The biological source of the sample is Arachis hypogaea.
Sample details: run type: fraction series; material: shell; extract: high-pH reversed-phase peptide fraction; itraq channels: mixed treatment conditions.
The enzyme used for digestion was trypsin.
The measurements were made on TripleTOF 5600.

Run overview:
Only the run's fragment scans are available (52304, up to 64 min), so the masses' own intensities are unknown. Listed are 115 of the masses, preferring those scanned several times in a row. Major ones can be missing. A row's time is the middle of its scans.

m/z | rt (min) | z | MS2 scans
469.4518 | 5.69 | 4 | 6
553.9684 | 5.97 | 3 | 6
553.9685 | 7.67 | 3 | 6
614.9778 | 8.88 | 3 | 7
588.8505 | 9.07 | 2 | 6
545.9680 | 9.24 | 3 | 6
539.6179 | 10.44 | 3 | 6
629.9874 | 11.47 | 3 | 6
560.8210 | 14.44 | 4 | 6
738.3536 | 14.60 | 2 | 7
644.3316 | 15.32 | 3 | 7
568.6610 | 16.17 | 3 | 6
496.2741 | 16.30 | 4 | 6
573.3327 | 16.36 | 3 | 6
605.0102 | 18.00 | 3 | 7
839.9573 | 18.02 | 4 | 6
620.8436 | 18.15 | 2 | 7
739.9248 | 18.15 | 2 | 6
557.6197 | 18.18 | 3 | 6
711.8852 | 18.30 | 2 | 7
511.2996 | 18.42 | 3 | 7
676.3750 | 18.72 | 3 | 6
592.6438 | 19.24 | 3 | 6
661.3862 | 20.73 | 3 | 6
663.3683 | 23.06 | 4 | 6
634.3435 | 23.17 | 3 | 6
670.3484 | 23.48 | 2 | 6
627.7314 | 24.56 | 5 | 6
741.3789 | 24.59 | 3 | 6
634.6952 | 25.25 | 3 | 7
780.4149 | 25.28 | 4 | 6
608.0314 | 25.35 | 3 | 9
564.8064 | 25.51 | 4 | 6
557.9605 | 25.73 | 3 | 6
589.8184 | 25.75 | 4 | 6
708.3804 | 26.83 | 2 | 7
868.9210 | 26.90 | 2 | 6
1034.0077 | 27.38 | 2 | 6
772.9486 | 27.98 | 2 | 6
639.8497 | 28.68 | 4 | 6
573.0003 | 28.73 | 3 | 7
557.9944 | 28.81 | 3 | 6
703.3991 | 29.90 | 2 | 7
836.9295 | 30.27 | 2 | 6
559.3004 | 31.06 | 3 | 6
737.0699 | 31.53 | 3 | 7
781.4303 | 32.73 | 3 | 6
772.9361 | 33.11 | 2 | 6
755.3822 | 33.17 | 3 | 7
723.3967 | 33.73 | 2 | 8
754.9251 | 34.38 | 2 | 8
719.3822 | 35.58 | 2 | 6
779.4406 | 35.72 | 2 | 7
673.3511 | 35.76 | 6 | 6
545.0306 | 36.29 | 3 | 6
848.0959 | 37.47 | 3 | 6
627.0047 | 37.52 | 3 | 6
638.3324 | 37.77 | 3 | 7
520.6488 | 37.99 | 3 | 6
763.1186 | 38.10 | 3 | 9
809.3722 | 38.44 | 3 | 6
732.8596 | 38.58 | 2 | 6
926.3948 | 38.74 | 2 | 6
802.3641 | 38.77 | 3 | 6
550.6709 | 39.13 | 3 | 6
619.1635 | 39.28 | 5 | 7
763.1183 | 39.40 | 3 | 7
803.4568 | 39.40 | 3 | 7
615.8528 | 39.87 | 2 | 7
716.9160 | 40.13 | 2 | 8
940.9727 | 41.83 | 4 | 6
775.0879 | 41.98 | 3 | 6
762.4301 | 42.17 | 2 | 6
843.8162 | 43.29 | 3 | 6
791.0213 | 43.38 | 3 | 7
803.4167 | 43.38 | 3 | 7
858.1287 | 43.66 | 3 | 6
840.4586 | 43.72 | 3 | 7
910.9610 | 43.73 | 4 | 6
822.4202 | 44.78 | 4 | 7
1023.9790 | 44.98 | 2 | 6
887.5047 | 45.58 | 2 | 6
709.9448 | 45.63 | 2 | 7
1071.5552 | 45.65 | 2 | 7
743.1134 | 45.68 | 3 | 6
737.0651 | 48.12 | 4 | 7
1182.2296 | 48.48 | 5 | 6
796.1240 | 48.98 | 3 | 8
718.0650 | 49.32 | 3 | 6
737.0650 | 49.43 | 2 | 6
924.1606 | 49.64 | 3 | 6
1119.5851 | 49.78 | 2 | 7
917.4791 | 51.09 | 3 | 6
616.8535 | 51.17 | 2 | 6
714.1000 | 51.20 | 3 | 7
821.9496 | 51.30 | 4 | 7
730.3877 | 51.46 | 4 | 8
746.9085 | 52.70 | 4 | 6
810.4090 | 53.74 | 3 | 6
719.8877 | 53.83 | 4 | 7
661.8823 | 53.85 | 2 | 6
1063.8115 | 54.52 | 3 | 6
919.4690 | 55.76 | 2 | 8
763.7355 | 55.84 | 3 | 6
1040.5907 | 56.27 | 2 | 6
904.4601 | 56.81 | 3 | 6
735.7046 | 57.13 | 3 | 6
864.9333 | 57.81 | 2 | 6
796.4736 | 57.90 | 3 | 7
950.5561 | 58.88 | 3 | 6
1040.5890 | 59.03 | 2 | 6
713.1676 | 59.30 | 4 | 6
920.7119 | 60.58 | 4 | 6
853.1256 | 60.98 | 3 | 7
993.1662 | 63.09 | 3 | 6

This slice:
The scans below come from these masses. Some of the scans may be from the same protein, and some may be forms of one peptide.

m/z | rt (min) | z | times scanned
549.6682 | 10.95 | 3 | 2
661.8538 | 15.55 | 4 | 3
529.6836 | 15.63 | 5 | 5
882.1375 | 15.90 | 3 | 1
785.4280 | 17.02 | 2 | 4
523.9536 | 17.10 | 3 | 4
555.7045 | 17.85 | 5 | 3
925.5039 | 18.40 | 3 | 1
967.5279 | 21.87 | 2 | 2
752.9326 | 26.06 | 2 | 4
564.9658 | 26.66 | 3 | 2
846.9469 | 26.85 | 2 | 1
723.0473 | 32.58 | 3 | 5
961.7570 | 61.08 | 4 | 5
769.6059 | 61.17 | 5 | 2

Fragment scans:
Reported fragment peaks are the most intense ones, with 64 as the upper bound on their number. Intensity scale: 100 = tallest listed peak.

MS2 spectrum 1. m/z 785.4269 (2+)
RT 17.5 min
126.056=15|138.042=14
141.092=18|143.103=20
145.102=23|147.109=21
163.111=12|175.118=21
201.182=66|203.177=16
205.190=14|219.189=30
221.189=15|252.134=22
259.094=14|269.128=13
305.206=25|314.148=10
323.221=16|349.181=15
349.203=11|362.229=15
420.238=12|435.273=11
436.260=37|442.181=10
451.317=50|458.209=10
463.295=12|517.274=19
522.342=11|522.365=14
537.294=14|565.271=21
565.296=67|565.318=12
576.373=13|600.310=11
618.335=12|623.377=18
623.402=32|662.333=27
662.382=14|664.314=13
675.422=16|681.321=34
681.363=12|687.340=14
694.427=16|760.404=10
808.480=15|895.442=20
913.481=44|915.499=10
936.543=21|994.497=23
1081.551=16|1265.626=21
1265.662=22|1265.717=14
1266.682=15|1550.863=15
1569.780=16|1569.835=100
Annotation:
175.12	y1
362.23	b1
576.37	b3
664.31	y6-NH3
675.42	b4
681.32	y6
895.44	y8
994.50	y9
Best hit: (itraq8)-GTIVVDNSSAFR
P(correct): 0.90

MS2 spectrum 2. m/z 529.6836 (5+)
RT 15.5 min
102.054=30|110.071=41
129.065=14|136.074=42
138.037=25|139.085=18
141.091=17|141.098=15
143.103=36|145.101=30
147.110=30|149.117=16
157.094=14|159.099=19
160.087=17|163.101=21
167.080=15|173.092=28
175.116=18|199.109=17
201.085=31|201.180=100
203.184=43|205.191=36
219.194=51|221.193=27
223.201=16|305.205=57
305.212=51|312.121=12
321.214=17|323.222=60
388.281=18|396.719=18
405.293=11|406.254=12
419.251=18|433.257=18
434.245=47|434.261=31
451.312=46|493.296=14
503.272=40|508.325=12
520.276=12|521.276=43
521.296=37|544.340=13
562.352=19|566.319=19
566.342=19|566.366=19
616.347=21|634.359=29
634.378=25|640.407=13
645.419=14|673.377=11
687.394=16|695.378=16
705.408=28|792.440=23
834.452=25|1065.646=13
Annotation:
102.05	imm E
305.21	tag ion
396.72	y4++
406.25	a1
434.26	b1
451.31	y1
493.30	a2
503.27	b2-H2O
521.30	b2
566.34	y2
634.38	b3
687.39	b4-H2O
695.38	y3
705.41	b4
792.44	y4
834.45	b5
Best hit: (itraq8)-ESLAEEAEQK(itraq8)EPEDK(itraq8)
P(correct): 0.99

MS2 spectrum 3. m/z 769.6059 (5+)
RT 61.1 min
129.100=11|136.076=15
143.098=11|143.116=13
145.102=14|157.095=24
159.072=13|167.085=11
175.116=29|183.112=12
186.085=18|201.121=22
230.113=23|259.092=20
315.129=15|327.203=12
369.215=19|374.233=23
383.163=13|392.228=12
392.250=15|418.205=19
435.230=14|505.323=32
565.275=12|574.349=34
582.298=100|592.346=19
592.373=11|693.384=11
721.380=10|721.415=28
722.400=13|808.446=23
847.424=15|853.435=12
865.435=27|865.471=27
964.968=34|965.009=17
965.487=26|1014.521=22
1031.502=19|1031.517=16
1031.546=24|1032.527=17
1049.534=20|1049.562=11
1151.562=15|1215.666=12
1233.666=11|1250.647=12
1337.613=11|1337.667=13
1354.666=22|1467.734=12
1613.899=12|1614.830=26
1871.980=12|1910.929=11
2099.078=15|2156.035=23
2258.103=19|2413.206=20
Annotation:
136.08	imm Y
175.12	y1
183.11	internal-LS-H2O
186.09	internal-GQ
201.12	internal-LS
230.11	internal-TGA
315.13	internal-GQE
327.20	internal-AVVG
369.22	internal-PSIA
392.25	b1
418.21	y3-NH3
435.23	y3
505.32	b2
565.28	y4-NH3
574.35	b3-H2O
582.30	y4
721.42	b4
808.45	b5
853.44	y6
865.47	b6
964.97	y16++
1014.52	y17++
1031.52	b8-H2O
1032.53	b8-H2O isotope
1049.53	b8
1151.56	y9-NH3
1215.67	b10-H2O
1233.67	b10
1337.67	y11-NH3
1354.67	y11
1467.73	y12
1614.83	y13
1910.93	y16-H2O
2099.08	y18
2156.04	y19
2413.21	y22
Best hit: (itraq8)-SLSESGPSIAVVGVTGAVGQEFLSVLSDRDFPYR
P(correct): 0.99

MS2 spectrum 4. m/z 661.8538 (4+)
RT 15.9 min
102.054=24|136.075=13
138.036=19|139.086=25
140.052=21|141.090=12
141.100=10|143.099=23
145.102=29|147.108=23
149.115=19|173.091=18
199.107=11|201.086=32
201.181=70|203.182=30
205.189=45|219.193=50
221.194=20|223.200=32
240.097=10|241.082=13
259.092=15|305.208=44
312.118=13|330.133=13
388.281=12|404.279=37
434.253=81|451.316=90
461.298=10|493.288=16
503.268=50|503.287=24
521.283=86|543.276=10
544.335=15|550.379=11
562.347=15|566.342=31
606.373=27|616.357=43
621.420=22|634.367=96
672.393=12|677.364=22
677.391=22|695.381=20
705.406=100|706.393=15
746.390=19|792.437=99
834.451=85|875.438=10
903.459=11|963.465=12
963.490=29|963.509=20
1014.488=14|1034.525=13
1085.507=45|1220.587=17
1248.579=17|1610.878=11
Same neutral mass as scan 2, in a different charge state and at about the same time. Shared peaks include that scan's b2, b3, b4, b5, y1, y2, y3 and y4.
Annotation:
102.05	imm E
173.09	internal-AE-CO
201.09	internal-AE
241.08	internal-EE-H2O
259.09	internal-EE
434.25	b1
451.32	y1
493.29	a2
503.27	b2-H2O
521.28	b2
544.34	internal-K(itraq8)E-H2O
562.35	internal-K(itraq8)E
566.34	y2
606.37	a3
616.36	b3-H2O
634.37	b3
677.36	y3-H2O
677.39	y6++
695.38	y3
705.41	b4
792.44	y4
834.45	b5
903.46	y5-H2O
963.49	b6
1034.53	b7
1610.88	y8
Best hit: (itraq8)-ESLAEEAEQK(itraq8)EPEDK(itraq8)
P(correct): 0.99

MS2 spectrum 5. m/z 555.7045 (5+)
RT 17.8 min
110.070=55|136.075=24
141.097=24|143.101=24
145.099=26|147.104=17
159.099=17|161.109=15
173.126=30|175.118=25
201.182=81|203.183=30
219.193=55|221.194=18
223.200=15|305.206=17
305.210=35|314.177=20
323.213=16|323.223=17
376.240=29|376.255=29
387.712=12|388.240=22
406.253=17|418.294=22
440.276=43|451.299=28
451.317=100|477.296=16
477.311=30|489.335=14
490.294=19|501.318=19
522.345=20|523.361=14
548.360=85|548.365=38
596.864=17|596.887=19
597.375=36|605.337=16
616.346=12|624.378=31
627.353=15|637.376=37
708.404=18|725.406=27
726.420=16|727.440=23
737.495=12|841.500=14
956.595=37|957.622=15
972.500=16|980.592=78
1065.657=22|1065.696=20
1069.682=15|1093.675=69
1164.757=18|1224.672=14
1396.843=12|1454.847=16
Annotation:
110.07	imm H
175.12	y1
314.18	b3++
376.26	b1
387.71	b4++
490.29	b2
501.32	y5
616.35	y6
627.35	b3
Best hit: (itraq8)-ANHFPTPLEVSNK(itraq8)DDVAVGR
P(correct): 0.90

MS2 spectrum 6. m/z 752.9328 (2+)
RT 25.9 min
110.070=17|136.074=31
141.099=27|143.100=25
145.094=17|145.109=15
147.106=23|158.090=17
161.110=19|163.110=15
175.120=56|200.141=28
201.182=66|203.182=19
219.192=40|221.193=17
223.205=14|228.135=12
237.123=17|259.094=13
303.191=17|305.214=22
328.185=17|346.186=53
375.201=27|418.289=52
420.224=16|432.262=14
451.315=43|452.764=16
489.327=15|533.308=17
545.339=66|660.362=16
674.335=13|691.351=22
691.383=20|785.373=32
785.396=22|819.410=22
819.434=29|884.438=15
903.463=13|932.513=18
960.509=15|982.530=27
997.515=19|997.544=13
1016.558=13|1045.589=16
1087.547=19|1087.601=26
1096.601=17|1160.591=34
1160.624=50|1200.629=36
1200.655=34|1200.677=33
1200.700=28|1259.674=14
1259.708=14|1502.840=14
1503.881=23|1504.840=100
Annotation:
158.09	y1-NH3
175.12	y1
418.29	b1
432.26	y4
489.33	b2
545.34	y5
660.36	y6
903.46	y8
960.51	b6
1087.55	y10
1160.62	b8
Best hit: (itraq8)-LALNEDLSIGR
P(correct): 0.99

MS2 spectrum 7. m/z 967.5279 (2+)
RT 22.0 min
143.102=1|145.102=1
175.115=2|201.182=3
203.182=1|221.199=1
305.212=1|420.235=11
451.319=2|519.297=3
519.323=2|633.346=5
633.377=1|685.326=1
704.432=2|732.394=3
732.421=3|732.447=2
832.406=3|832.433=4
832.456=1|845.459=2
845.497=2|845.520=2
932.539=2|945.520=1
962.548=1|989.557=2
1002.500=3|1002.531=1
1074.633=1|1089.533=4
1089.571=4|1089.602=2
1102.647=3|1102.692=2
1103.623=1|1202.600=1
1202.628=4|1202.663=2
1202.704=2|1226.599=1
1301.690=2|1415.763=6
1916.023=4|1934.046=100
Annotation:
305.21	tag ion
420.24	b1
633.35	b3
732.42	b4
832.41	y8
845.50	b5
932.54	b6
989.56	b7
1002.53	y10
1089.57	y11
1102.65	b8
1202.63	y12
1301.69	y13
1415.76	y14
1934.05	precursor
Best hit: (itraq8)-DVNVISGLPAATSTER
P(correct): 0.99

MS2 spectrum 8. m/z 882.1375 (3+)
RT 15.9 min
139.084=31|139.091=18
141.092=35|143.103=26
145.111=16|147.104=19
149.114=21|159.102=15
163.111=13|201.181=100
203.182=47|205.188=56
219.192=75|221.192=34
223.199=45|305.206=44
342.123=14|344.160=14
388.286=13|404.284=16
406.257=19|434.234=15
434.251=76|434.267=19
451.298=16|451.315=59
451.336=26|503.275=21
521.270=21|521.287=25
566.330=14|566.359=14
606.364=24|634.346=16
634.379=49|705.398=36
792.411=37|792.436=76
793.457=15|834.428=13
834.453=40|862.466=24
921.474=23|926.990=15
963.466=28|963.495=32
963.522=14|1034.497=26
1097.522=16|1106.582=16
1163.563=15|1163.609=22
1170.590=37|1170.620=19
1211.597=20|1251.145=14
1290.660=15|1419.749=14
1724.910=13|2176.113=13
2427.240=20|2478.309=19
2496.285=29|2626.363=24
Same neutral mass as scan 4, in a different charge state and at about the same time. The peaks in common include scan 4's b1, b2, b3, b4, b5, b6, y1 and y4.
Annotation:
406.26	a1
434.25	b1
451.32	y1
503.28	b2-H2O
521.29	b2
634.38	b3
705.40	b4
792.44	y4
834.45	b5
862.47	b10++
921.47	y5
926.99	b11++
963.50	b6
1163.56	b8
2176.11	b14-H2O
Best hit: (itraq8)-ESLAEEAEQK(itraq8)EPEDK(itraq8)
P(correct): 0.99

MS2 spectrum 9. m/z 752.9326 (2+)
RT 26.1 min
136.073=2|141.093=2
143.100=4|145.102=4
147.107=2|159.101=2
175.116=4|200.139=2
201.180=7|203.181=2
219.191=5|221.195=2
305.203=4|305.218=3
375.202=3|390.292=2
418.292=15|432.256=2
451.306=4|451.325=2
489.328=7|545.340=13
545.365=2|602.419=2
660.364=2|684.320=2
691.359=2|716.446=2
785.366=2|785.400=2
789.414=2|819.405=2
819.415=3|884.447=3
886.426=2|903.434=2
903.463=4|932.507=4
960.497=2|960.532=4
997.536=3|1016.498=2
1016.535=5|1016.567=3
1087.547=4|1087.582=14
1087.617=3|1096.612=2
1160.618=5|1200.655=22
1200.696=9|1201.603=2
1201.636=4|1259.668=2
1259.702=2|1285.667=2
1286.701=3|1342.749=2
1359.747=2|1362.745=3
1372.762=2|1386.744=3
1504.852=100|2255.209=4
Same precursor as scan 6 and at about the same time. Recurring here: that scan's b1, b2, y1, y4, y5, y6 and y8.
Annotation:
175.12	y1
418.29	b1
432.26	y4
489.33	b2
545.34	y5
602.42	b3
660.36	y6
789.41	y7
886.43	y8-NH3
903.46	y8
960.53	b6
1016.54	y9
1087.58	y10
1504.85	precursor
Best hit: (itraq8)-LALNEDLSIGR
P(correct): 0.99

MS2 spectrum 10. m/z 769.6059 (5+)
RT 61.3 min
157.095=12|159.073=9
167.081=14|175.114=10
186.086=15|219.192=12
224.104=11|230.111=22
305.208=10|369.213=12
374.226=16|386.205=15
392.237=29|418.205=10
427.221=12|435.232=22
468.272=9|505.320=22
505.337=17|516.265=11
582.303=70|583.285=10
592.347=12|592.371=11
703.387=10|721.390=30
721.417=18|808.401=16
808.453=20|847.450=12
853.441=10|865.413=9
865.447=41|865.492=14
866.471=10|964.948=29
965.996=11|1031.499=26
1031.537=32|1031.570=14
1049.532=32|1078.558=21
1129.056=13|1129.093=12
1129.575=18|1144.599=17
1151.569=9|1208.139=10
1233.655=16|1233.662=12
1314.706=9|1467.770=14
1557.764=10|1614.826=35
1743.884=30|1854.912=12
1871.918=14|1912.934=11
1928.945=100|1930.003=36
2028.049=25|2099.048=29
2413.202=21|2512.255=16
Same precursor as scan 3 and at about the same time. Recurring here: that scan's b8, b10, y3, y4, y6, y13, y18 and y22.
Annotation:
157.10	internal-VG
186.09	internal-GQ
230.11	internal-TGA
369.21	internal-PSIA
418.21	y3-NH3
427.22	y6++
435.23	y3
505.32	b2
582.30	y4
592.37	b3
703.39	b4-H2O
721.39	b4
847.45	b6-H2O
853.44	y6
865.45	b6
1031.54	b8-H2O
1049.53	b8
1078.56	y19++
1129.06	y20++
1144.60	b9-H2O
1151.57	y9-NH3
1233.66	b10
1314.71	b11-H2O
1467.77	y12
1614.83	y13
1743.88	y14
1854.91	y15-NH3
1871.92	y15
1928.95	y16
2028.05	y17
2099.05	y18
2413.20	y22
2512.26	y23
Best hit: (itraq8)-SLSESGPSIAVVGVTGAVGQEFLSVLSDRDFPYR
P(correct): 0.99

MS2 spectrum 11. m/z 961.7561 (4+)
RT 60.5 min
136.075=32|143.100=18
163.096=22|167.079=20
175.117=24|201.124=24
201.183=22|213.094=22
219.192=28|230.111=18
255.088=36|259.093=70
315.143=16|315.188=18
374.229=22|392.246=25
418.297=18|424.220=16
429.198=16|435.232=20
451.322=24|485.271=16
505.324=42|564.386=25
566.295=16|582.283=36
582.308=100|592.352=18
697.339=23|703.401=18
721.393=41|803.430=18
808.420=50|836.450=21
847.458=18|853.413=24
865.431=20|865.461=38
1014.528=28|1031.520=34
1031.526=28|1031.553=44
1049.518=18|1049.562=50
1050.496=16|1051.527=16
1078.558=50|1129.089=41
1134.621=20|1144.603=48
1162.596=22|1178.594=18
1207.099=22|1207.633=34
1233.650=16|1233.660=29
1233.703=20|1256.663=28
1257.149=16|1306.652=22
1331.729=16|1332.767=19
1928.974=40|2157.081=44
Same neutral mass as scan 3, at another charge. The peaks in common include that scan's b1, b2, b6, b10, y1, y3, y4 and y17++.
Annotation:
136.08	imm Y
175.12	y1
201.12	internal-LS
392.25	b1
435.23	y3
505.32	b2
582.31	y4
592.35	b3
697.34	y5
703.40	b4-H2O
721.39	b4
808.42	b5
847.46	b6-H2O
865.46	b6
1014.53	y17++
1031.53	b8-H2O
1049.56	b8
1078.56	y19++
1129.09	y20++
1144.60	b9-H2O
1178.59	y21++
1207.10	y22++
1233.66	b10
1256.66	y23++
1928.97	y16
Best hit: (itraq8)-SLSESGPSIAVVGVTGAVGQEFLSVLSDRDFPYR
P(correct): 0.99

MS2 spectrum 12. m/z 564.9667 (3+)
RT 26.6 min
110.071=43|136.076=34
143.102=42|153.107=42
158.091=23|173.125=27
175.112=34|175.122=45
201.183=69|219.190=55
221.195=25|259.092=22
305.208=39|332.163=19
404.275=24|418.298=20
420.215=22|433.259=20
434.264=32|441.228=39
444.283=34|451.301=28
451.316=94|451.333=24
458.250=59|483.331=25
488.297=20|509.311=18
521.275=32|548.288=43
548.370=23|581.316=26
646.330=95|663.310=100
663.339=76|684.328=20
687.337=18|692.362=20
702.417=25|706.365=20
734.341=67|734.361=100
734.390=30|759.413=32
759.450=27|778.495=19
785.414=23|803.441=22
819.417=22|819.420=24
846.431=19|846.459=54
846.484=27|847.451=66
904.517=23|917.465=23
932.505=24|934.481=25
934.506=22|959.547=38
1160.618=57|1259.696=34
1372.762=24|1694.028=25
Annotation:
158.09	y1-NH3
175.12	y1
441.23	y3-NH3
458.25	y3
548.29	b2
646.33	y5
706.37	a4
734.36	b4
759.41	y6
846.46	y7
847.45	b5
917.47	b6-NH3
934.48	b6
959.55	y8
Best hit: (itraq8)-QDDALSLSTPWR
P(correct): 0.99

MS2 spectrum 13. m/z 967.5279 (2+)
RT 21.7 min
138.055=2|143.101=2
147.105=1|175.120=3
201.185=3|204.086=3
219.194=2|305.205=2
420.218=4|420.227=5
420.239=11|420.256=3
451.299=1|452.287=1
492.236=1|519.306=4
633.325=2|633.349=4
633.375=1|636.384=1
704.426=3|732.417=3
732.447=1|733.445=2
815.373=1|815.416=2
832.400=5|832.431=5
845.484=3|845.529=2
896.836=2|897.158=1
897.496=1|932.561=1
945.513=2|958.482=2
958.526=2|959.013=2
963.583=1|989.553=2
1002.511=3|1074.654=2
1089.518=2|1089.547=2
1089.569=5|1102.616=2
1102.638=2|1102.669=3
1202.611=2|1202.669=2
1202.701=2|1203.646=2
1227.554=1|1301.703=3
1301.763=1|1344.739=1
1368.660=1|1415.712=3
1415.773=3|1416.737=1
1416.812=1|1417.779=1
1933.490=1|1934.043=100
Same precursor as scan 7 and at about the same time. The peaks in common include that scan's b1, b3, b4, b7, b8, y10, y11 and y13.
Annotation:
175.12	y1
420.24	b1
492.24	y4
519.31	b2
633.35	b3
704.43	a4
732.42	b4
945.51	y9
958.53	precursor-H2O++
959.01	precursor-NH3++
989.55	b7
1002.51	y10
1089.55	y11
1102.64	b8
1301.70	y13
1934.04	precursor
Best hit: (itraq8)-DVNVISGLPAATSTER
P(correct): 0.99

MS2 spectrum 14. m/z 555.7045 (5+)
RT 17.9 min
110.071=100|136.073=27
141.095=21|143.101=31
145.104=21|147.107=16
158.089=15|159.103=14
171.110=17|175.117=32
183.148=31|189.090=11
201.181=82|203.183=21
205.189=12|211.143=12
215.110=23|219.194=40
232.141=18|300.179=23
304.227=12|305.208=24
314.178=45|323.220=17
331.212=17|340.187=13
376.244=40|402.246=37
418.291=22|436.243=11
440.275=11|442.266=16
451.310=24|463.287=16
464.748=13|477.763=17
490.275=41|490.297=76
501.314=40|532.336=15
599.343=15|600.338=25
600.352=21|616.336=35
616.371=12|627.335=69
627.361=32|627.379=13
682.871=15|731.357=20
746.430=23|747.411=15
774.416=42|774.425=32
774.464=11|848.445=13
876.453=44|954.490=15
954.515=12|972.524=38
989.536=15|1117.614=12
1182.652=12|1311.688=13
Same precursor as scan 5 and at about the same time. Recurring here: scan 5's b2, b3, b3++, y1, y5 and y6.
Annotation:
110.07	imm H
158.09	y1-NH3
171.11	internal-VA
175.12	y1
183.15	internal-PL-CO
211.14	internal-PL
215.11	y2-NH3
232.14	y2
314.18	b3++
331.21	y3
340.19	internal-PLE
376.24	b1
402.25	y4
436.24	b5++
477.76	b6-H2O++
490.30	b2
501.31	y5
616.34	y6
627.36	b3
682.87	y10++
731.36	y7
774.42	b4
954.52	b6-H2O
972.52	b6
1182.65	b8
1311.69	b9
Best hit: (itraq8)-ANHFPTPLEVSNK(itraq8)DDVAVGR
P(correct): 0.99

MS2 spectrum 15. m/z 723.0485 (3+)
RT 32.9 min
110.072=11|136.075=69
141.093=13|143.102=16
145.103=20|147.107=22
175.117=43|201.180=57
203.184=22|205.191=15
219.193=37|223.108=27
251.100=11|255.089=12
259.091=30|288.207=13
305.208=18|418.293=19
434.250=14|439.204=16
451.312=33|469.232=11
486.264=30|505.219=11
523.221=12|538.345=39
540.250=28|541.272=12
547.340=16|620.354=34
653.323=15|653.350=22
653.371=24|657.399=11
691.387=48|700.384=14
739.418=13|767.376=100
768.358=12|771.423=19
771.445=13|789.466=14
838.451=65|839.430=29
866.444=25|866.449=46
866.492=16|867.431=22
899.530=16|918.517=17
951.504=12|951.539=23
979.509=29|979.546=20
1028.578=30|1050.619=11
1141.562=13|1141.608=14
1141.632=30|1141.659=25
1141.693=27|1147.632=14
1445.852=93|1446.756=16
Annotation:
136.08	imm Y
175.12	y1
434.25	y8-NH3++
469.23	y4-NH3
486.26	y4
620.35	b3
691.39	b4
771.45	y7
918.52	b6
Best hit: (itraq8)-TVDAINYSDIATIPVDR
P(correct): 0.90

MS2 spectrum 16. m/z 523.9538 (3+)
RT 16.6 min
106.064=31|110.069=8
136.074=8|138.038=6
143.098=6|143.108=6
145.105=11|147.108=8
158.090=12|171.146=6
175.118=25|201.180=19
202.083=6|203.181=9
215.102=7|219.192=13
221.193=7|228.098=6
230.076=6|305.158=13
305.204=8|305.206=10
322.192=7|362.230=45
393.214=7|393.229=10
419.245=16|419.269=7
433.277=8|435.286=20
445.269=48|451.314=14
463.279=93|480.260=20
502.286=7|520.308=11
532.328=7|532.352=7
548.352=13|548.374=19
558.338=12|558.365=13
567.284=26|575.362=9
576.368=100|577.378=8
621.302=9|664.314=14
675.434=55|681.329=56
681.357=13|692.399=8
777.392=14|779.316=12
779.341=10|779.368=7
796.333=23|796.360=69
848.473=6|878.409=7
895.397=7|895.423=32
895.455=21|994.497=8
The same neutral mass as scan 1, at another charge. Recurring here: scan 1's b1, b3, b4, y1, y6, y8 and y9.
Annotation:
158.09	y1-NH3
175.12	y1
202.08	internal-NS
215.10	internal-VD
230.08	internal-DN
305.16	y2-NH3
322.19	y2
362.23	b1
393.23	y3
435.29	a2
445.27	b2-H2O
463.28	b2
480.26	y4
548.37	a3
558.37	b3-H2O
567.28	y5
576.37	b3
664.31	y6-NH3
675.43	b4
681.33	y6
779.34	y7-NH3
796.36	y7
878.41	y8-NH3
895.42	y8
994.50	y9
Best hit: (itraq8)-GTIVVDNSSAFR
P(correct): 0.99

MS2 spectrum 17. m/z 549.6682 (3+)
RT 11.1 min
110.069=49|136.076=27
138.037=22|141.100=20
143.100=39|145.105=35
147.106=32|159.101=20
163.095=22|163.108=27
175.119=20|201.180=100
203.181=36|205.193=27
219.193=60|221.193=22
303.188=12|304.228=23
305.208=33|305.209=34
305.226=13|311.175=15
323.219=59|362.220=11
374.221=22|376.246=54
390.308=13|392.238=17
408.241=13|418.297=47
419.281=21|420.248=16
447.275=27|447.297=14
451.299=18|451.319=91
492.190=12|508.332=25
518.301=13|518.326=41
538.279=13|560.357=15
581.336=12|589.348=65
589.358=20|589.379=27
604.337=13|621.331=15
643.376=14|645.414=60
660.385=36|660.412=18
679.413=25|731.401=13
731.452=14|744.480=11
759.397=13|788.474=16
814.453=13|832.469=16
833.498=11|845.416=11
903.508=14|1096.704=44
Annotation:
305.21	tag ion
323.22	y3++
376.25	b1
419.28	a2
447.28	b2
451.32	y1
518.33	b3
589.36	b4
645.41	y3
660.39	b5
744.48	y4
814.45	b7-H2O
832.47	b7
903.51	b8
Best hit: (itraq8)-AAAAAATAVPPK(itraq8)
P(correct): 0.99

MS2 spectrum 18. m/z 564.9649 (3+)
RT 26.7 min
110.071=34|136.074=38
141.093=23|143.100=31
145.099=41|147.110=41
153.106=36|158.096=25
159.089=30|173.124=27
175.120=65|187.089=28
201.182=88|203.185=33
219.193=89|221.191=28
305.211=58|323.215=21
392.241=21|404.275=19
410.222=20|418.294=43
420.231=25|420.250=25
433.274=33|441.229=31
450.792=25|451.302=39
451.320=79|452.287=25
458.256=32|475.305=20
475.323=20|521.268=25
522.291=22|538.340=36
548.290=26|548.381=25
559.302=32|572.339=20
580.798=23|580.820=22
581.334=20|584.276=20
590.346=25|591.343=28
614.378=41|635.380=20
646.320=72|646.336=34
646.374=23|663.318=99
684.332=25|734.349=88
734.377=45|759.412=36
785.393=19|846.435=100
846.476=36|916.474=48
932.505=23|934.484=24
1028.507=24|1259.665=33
Same precursor as scan 12 and at about the same time. Recurring here: that scan's b2, b4, b6, y1, y3, y5 and y6.
Annotation:
159.09	imm W
175.12	y1
305.21	tag ion
433.27	b1
441.23	y3-NH3
458.26	y3
548.29	b2
559.30	y4
646.34	y5
663.32	b3
734.35	b4
759.41	y6
846.44	y7
916.47	b6-H2O
934.48	b6
Best hit: (itraq8)-QDDALSLSTPWR
P(correct): 0.99

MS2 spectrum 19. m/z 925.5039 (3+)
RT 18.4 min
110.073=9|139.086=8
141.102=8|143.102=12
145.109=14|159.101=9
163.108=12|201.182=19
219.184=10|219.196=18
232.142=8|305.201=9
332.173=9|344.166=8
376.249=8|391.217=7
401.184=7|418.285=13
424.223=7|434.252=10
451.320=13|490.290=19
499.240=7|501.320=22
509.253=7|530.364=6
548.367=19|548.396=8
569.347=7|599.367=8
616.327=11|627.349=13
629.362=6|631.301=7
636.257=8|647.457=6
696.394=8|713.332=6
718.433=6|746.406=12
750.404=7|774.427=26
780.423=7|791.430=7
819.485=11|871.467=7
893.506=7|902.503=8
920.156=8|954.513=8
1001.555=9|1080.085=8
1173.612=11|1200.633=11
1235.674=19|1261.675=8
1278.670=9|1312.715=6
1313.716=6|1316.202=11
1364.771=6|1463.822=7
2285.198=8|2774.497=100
Same neutral mass as scan 5, at another charge. The peaks in common include that scan's b1, b2, b3 and y5.
Annotation:
110.07	imm H
232.14	y2
376.25	b1
490.29	b2
501.32	y5
599.37	a3
627.35	b3
774.43	b4
871.47	b5
954.51	b6-H2O
1080.09	b14++
1364.77	y10
1463.82	y11
2285.20	y18
2774.50	precursor
Best hit: (itraq8)-ANHFPTPLEVSNK(itraq8)DDVAVGR
P(correct): 0.99

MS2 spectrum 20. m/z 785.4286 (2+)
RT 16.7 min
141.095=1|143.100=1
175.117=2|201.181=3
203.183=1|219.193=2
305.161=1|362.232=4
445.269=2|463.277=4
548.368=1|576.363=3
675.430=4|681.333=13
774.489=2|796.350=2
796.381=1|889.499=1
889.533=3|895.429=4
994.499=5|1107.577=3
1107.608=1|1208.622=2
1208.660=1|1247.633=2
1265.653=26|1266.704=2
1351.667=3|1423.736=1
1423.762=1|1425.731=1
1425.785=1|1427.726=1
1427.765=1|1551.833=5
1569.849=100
Same neutral mass as scan 16, at another charge and at about the same time. Recurring here: that scan's b2, b3, b4, y1, y6, y7, y8 and y9.
Annotation:
175.12	y1
305.16	y2-NH3
362.23	b1
445.27	b2-H2O
463.28	b2
548.37	a3
576.36	b3
675.43	b4
681.33	y6
774.49	b5
796.35	y7
889.53	b6
895.43	y8
994.50	y9
1107.58	y10
1208.62	y11
1569.85	precursor
Best hit: (itraq8)-GTIVVDNSSAFR
P(correct): 0.99

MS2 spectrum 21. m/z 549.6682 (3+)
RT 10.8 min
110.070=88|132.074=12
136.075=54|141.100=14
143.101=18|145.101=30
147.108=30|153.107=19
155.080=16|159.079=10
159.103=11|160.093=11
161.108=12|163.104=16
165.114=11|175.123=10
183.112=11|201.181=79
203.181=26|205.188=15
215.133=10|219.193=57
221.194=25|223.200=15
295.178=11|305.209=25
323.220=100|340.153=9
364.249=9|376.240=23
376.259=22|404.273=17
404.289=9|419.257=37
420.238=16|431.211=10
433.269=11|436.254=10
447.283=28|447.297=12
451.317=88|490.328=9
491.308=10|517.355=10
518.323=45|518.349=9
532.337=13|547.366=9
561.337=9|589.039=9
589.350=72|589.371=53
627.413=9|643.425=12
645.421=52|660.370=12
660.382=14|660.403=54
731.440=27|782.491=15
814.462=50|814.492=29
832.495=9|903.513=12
The same precursor as scan 17 and at about the same time. Shared peaks include that scan's b2, b3, b4, b8, y1, y3 and y3++.
Annotation:
323.22	y3++
447.28	b2
451.32	y1
490.33	a3
518.32	b3
589.37	b4
627.41	y3-H2O
645.42	y3
660.40	b5
731.44	b6
814.46	b7-H2O
832.50	b7
903.51	b8
Best hit: (itraq8)-AAAAAATAVPPK(itraq8)
P(correct): 0.99

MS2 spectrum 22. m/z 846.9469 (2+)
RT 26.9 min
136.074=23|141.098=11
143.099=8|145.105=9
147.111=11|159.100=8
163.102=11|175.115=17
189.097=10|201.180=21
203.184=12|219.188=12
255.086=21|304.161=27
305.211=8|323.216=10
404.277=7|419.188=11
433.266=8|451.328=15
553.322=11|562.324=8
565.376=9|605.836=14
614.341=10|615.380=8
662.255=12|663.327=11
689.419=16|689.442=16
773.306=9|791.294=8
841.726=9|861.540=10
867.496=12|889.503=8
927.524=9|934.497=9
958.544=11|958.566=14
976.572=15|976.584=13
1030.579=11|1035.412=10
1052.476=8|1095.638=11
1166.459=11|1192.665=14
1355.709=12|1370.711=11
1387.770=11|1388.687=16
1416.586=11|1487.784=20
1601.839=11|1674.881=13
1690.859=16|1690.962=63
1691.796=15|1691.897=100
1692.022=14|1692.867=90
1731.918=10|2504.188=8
Annotation:
305.21	tag ion
433.27	b1
663.33	b3
1030.58	y9
Best hit: (itraq8)-QDDALSLSTPWR
P(correct): 0.60

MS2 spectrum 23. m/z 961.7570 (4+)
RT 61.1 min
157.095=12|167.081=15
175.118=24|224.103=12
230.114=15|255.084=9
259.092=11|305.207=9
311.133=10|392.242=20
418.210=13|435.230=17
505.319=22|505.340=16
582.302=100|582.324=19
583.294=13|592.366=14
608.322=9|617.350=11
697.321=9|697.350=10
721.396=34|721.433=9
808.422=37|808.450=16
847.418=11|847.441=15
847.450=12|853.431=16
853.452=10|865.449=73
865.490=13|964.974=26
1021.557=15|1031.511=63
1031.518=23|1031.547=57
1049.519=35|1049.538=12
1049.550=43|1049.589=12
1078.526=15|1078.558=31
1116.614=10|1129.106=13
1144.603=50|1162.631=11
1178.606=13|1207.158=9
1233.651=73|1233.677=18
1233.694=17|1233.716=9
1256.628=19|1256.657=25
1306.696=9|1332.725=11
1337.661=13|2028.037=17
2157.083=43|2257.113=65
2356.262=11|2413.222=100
Same precursor as scan 11. The peaks in common include scan 11's b5, b6, b10, y1, y3, y4, y21++ and y23++.
Annotation:
157.10	internal-VG
175.12	y1
230.11	internal-TGA
392.24	b1
418.21	y3-NH3
435.23	y3
505.32	b2
582.30	y4
592.37	b3
697.32	y5
721.40	b4
808.42	b5
847.45	b6-H2O
853.43	y6
865.45	b6
964.97	y16++
1031.52	b8-H2O
1049.54	b8
1078.53	y19++
1144.60	b9-H2O
1162.63	b9
1178.61	y21++
1233.65	b10
1256.66	y23++
1332.73	b11
1337.66	y11-NH3
2028.04	y17
2257.11	y20
2413.22	y22
Best hit: (itraq8)-SLSESGPSIAVVGVTGAVGQEFLSVLSDRDFPYR
P(correct): 0.99

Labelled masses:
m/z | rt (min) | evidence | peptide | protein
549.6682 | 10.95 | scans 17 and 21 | (itraq8)-AAAAAATAVPPK(itraq8) | Hyaluronan/mRNA-binding protein domain-containing protein (A0A445DC77)
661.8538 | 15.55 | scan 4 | (itraq8)-ESLAEEAEQK(itraq8)EPEDK(itraq8) | Hyaluronan/mRNA-binding protein domain-containing protein (A0A445DC77)
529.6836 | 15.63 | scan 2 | (itraq8)-ESLAEEAEQK(itraq8)EPEDK(itraq8) | Hyaluronan/mRNA-binding protein domain-containing protein (A0A445DC77)
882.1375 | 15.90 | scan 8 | (itraq8)-ESLAEEAEQK(itraq8)EPEDK(itraq8) | Hyaluronan/mRNA-binding protein domain-containing protein (A0A445DC77)
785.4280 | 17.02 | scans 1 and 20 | (itraq8)-GTIVVDNSSAFR | aspartate-semialdehyde dehydrogenase (A0A445DNJ6)
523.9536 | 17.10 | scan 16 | (itraq8)-GTIVVDNSSAFR | aspartate-semialdehyde dehydrogenase (A0A445DNJ6)
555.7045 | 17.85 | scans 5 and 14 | (itraq8)-ANHFPTPLEVSNK(itraq8)DDVAVGR | aspartate-semialdehyde dehydrogenase (A0A445DNJ6)
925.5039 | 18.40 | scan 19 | (itraq8)-ANHFPTPLEVSNK(itraq8)DDVAVGR | aspartate-semialdehyde dehydrogenase (A0A445DNJ6)
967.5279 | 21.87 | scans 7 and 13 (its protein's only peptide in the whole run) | (itraq8)-DVNVISGLPAATSTER | Abscisic acid receptor (A0A444WVQ5) (rests on one peptide)
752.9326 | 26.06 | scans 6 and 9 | (itraq8)-LALNEDLSIGR | MHD domain-containing protein (A0A444YGE5)
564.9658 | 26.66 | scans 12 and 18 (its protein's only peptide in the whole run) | (itraq8)-QDDALSLSTPWR | Conserved oligomeric Golgi complex subunit 1 (A0A445BGF8) (rests on one peptide)
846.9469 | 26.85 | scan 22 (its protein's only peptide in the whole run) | (itraq8)-QDDALSLSTPWR (uncertain) | Conserved oligomeric Golgi complex subunit 1 (A0A445BGF8), if the peptide is right (rests on one peptide)
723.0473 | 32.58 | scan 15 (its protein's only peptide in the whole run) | (itraq8)-TVDAINYSDIATIPVDR | LisH domain-containing protein (A0A445C0C4) (rests on one peptide)
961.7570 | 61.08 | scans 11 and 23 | (itraq8)-SLSESGPSIAVVGVTGAVGQEFLSVLSDRDFPYR | aspartate-semialdehyde dehydrogenase (A0A445DNJ6)
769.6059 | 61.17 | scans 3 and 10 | (itraq8)-SLSESGPSIAVVGVTGAVGQEFLSVLSDRDFPYR | aspartate-semialdehyde dehydrogenase (A0A445DNJ6)

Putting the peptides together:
- Scans 1, 3, 5, 10, 11, 14, 16, 19, 20 and 23: 3 peptides of aspartate-semialdehyde dehydrogenase (Ahy_A03g010781, A0A445DNJ6). These scans cover residues 34-67, 125-136 and 319-338 of its 376 residues.
- Scans 2, 4, 8, 17 and 21: 2 peptides of Hyaluronan/mRNA-binding protein domain-containing protein (Ahy_A04g017818, A0A445DC77). These scans cover residues 28-39 and 224-238 of its 366 residues.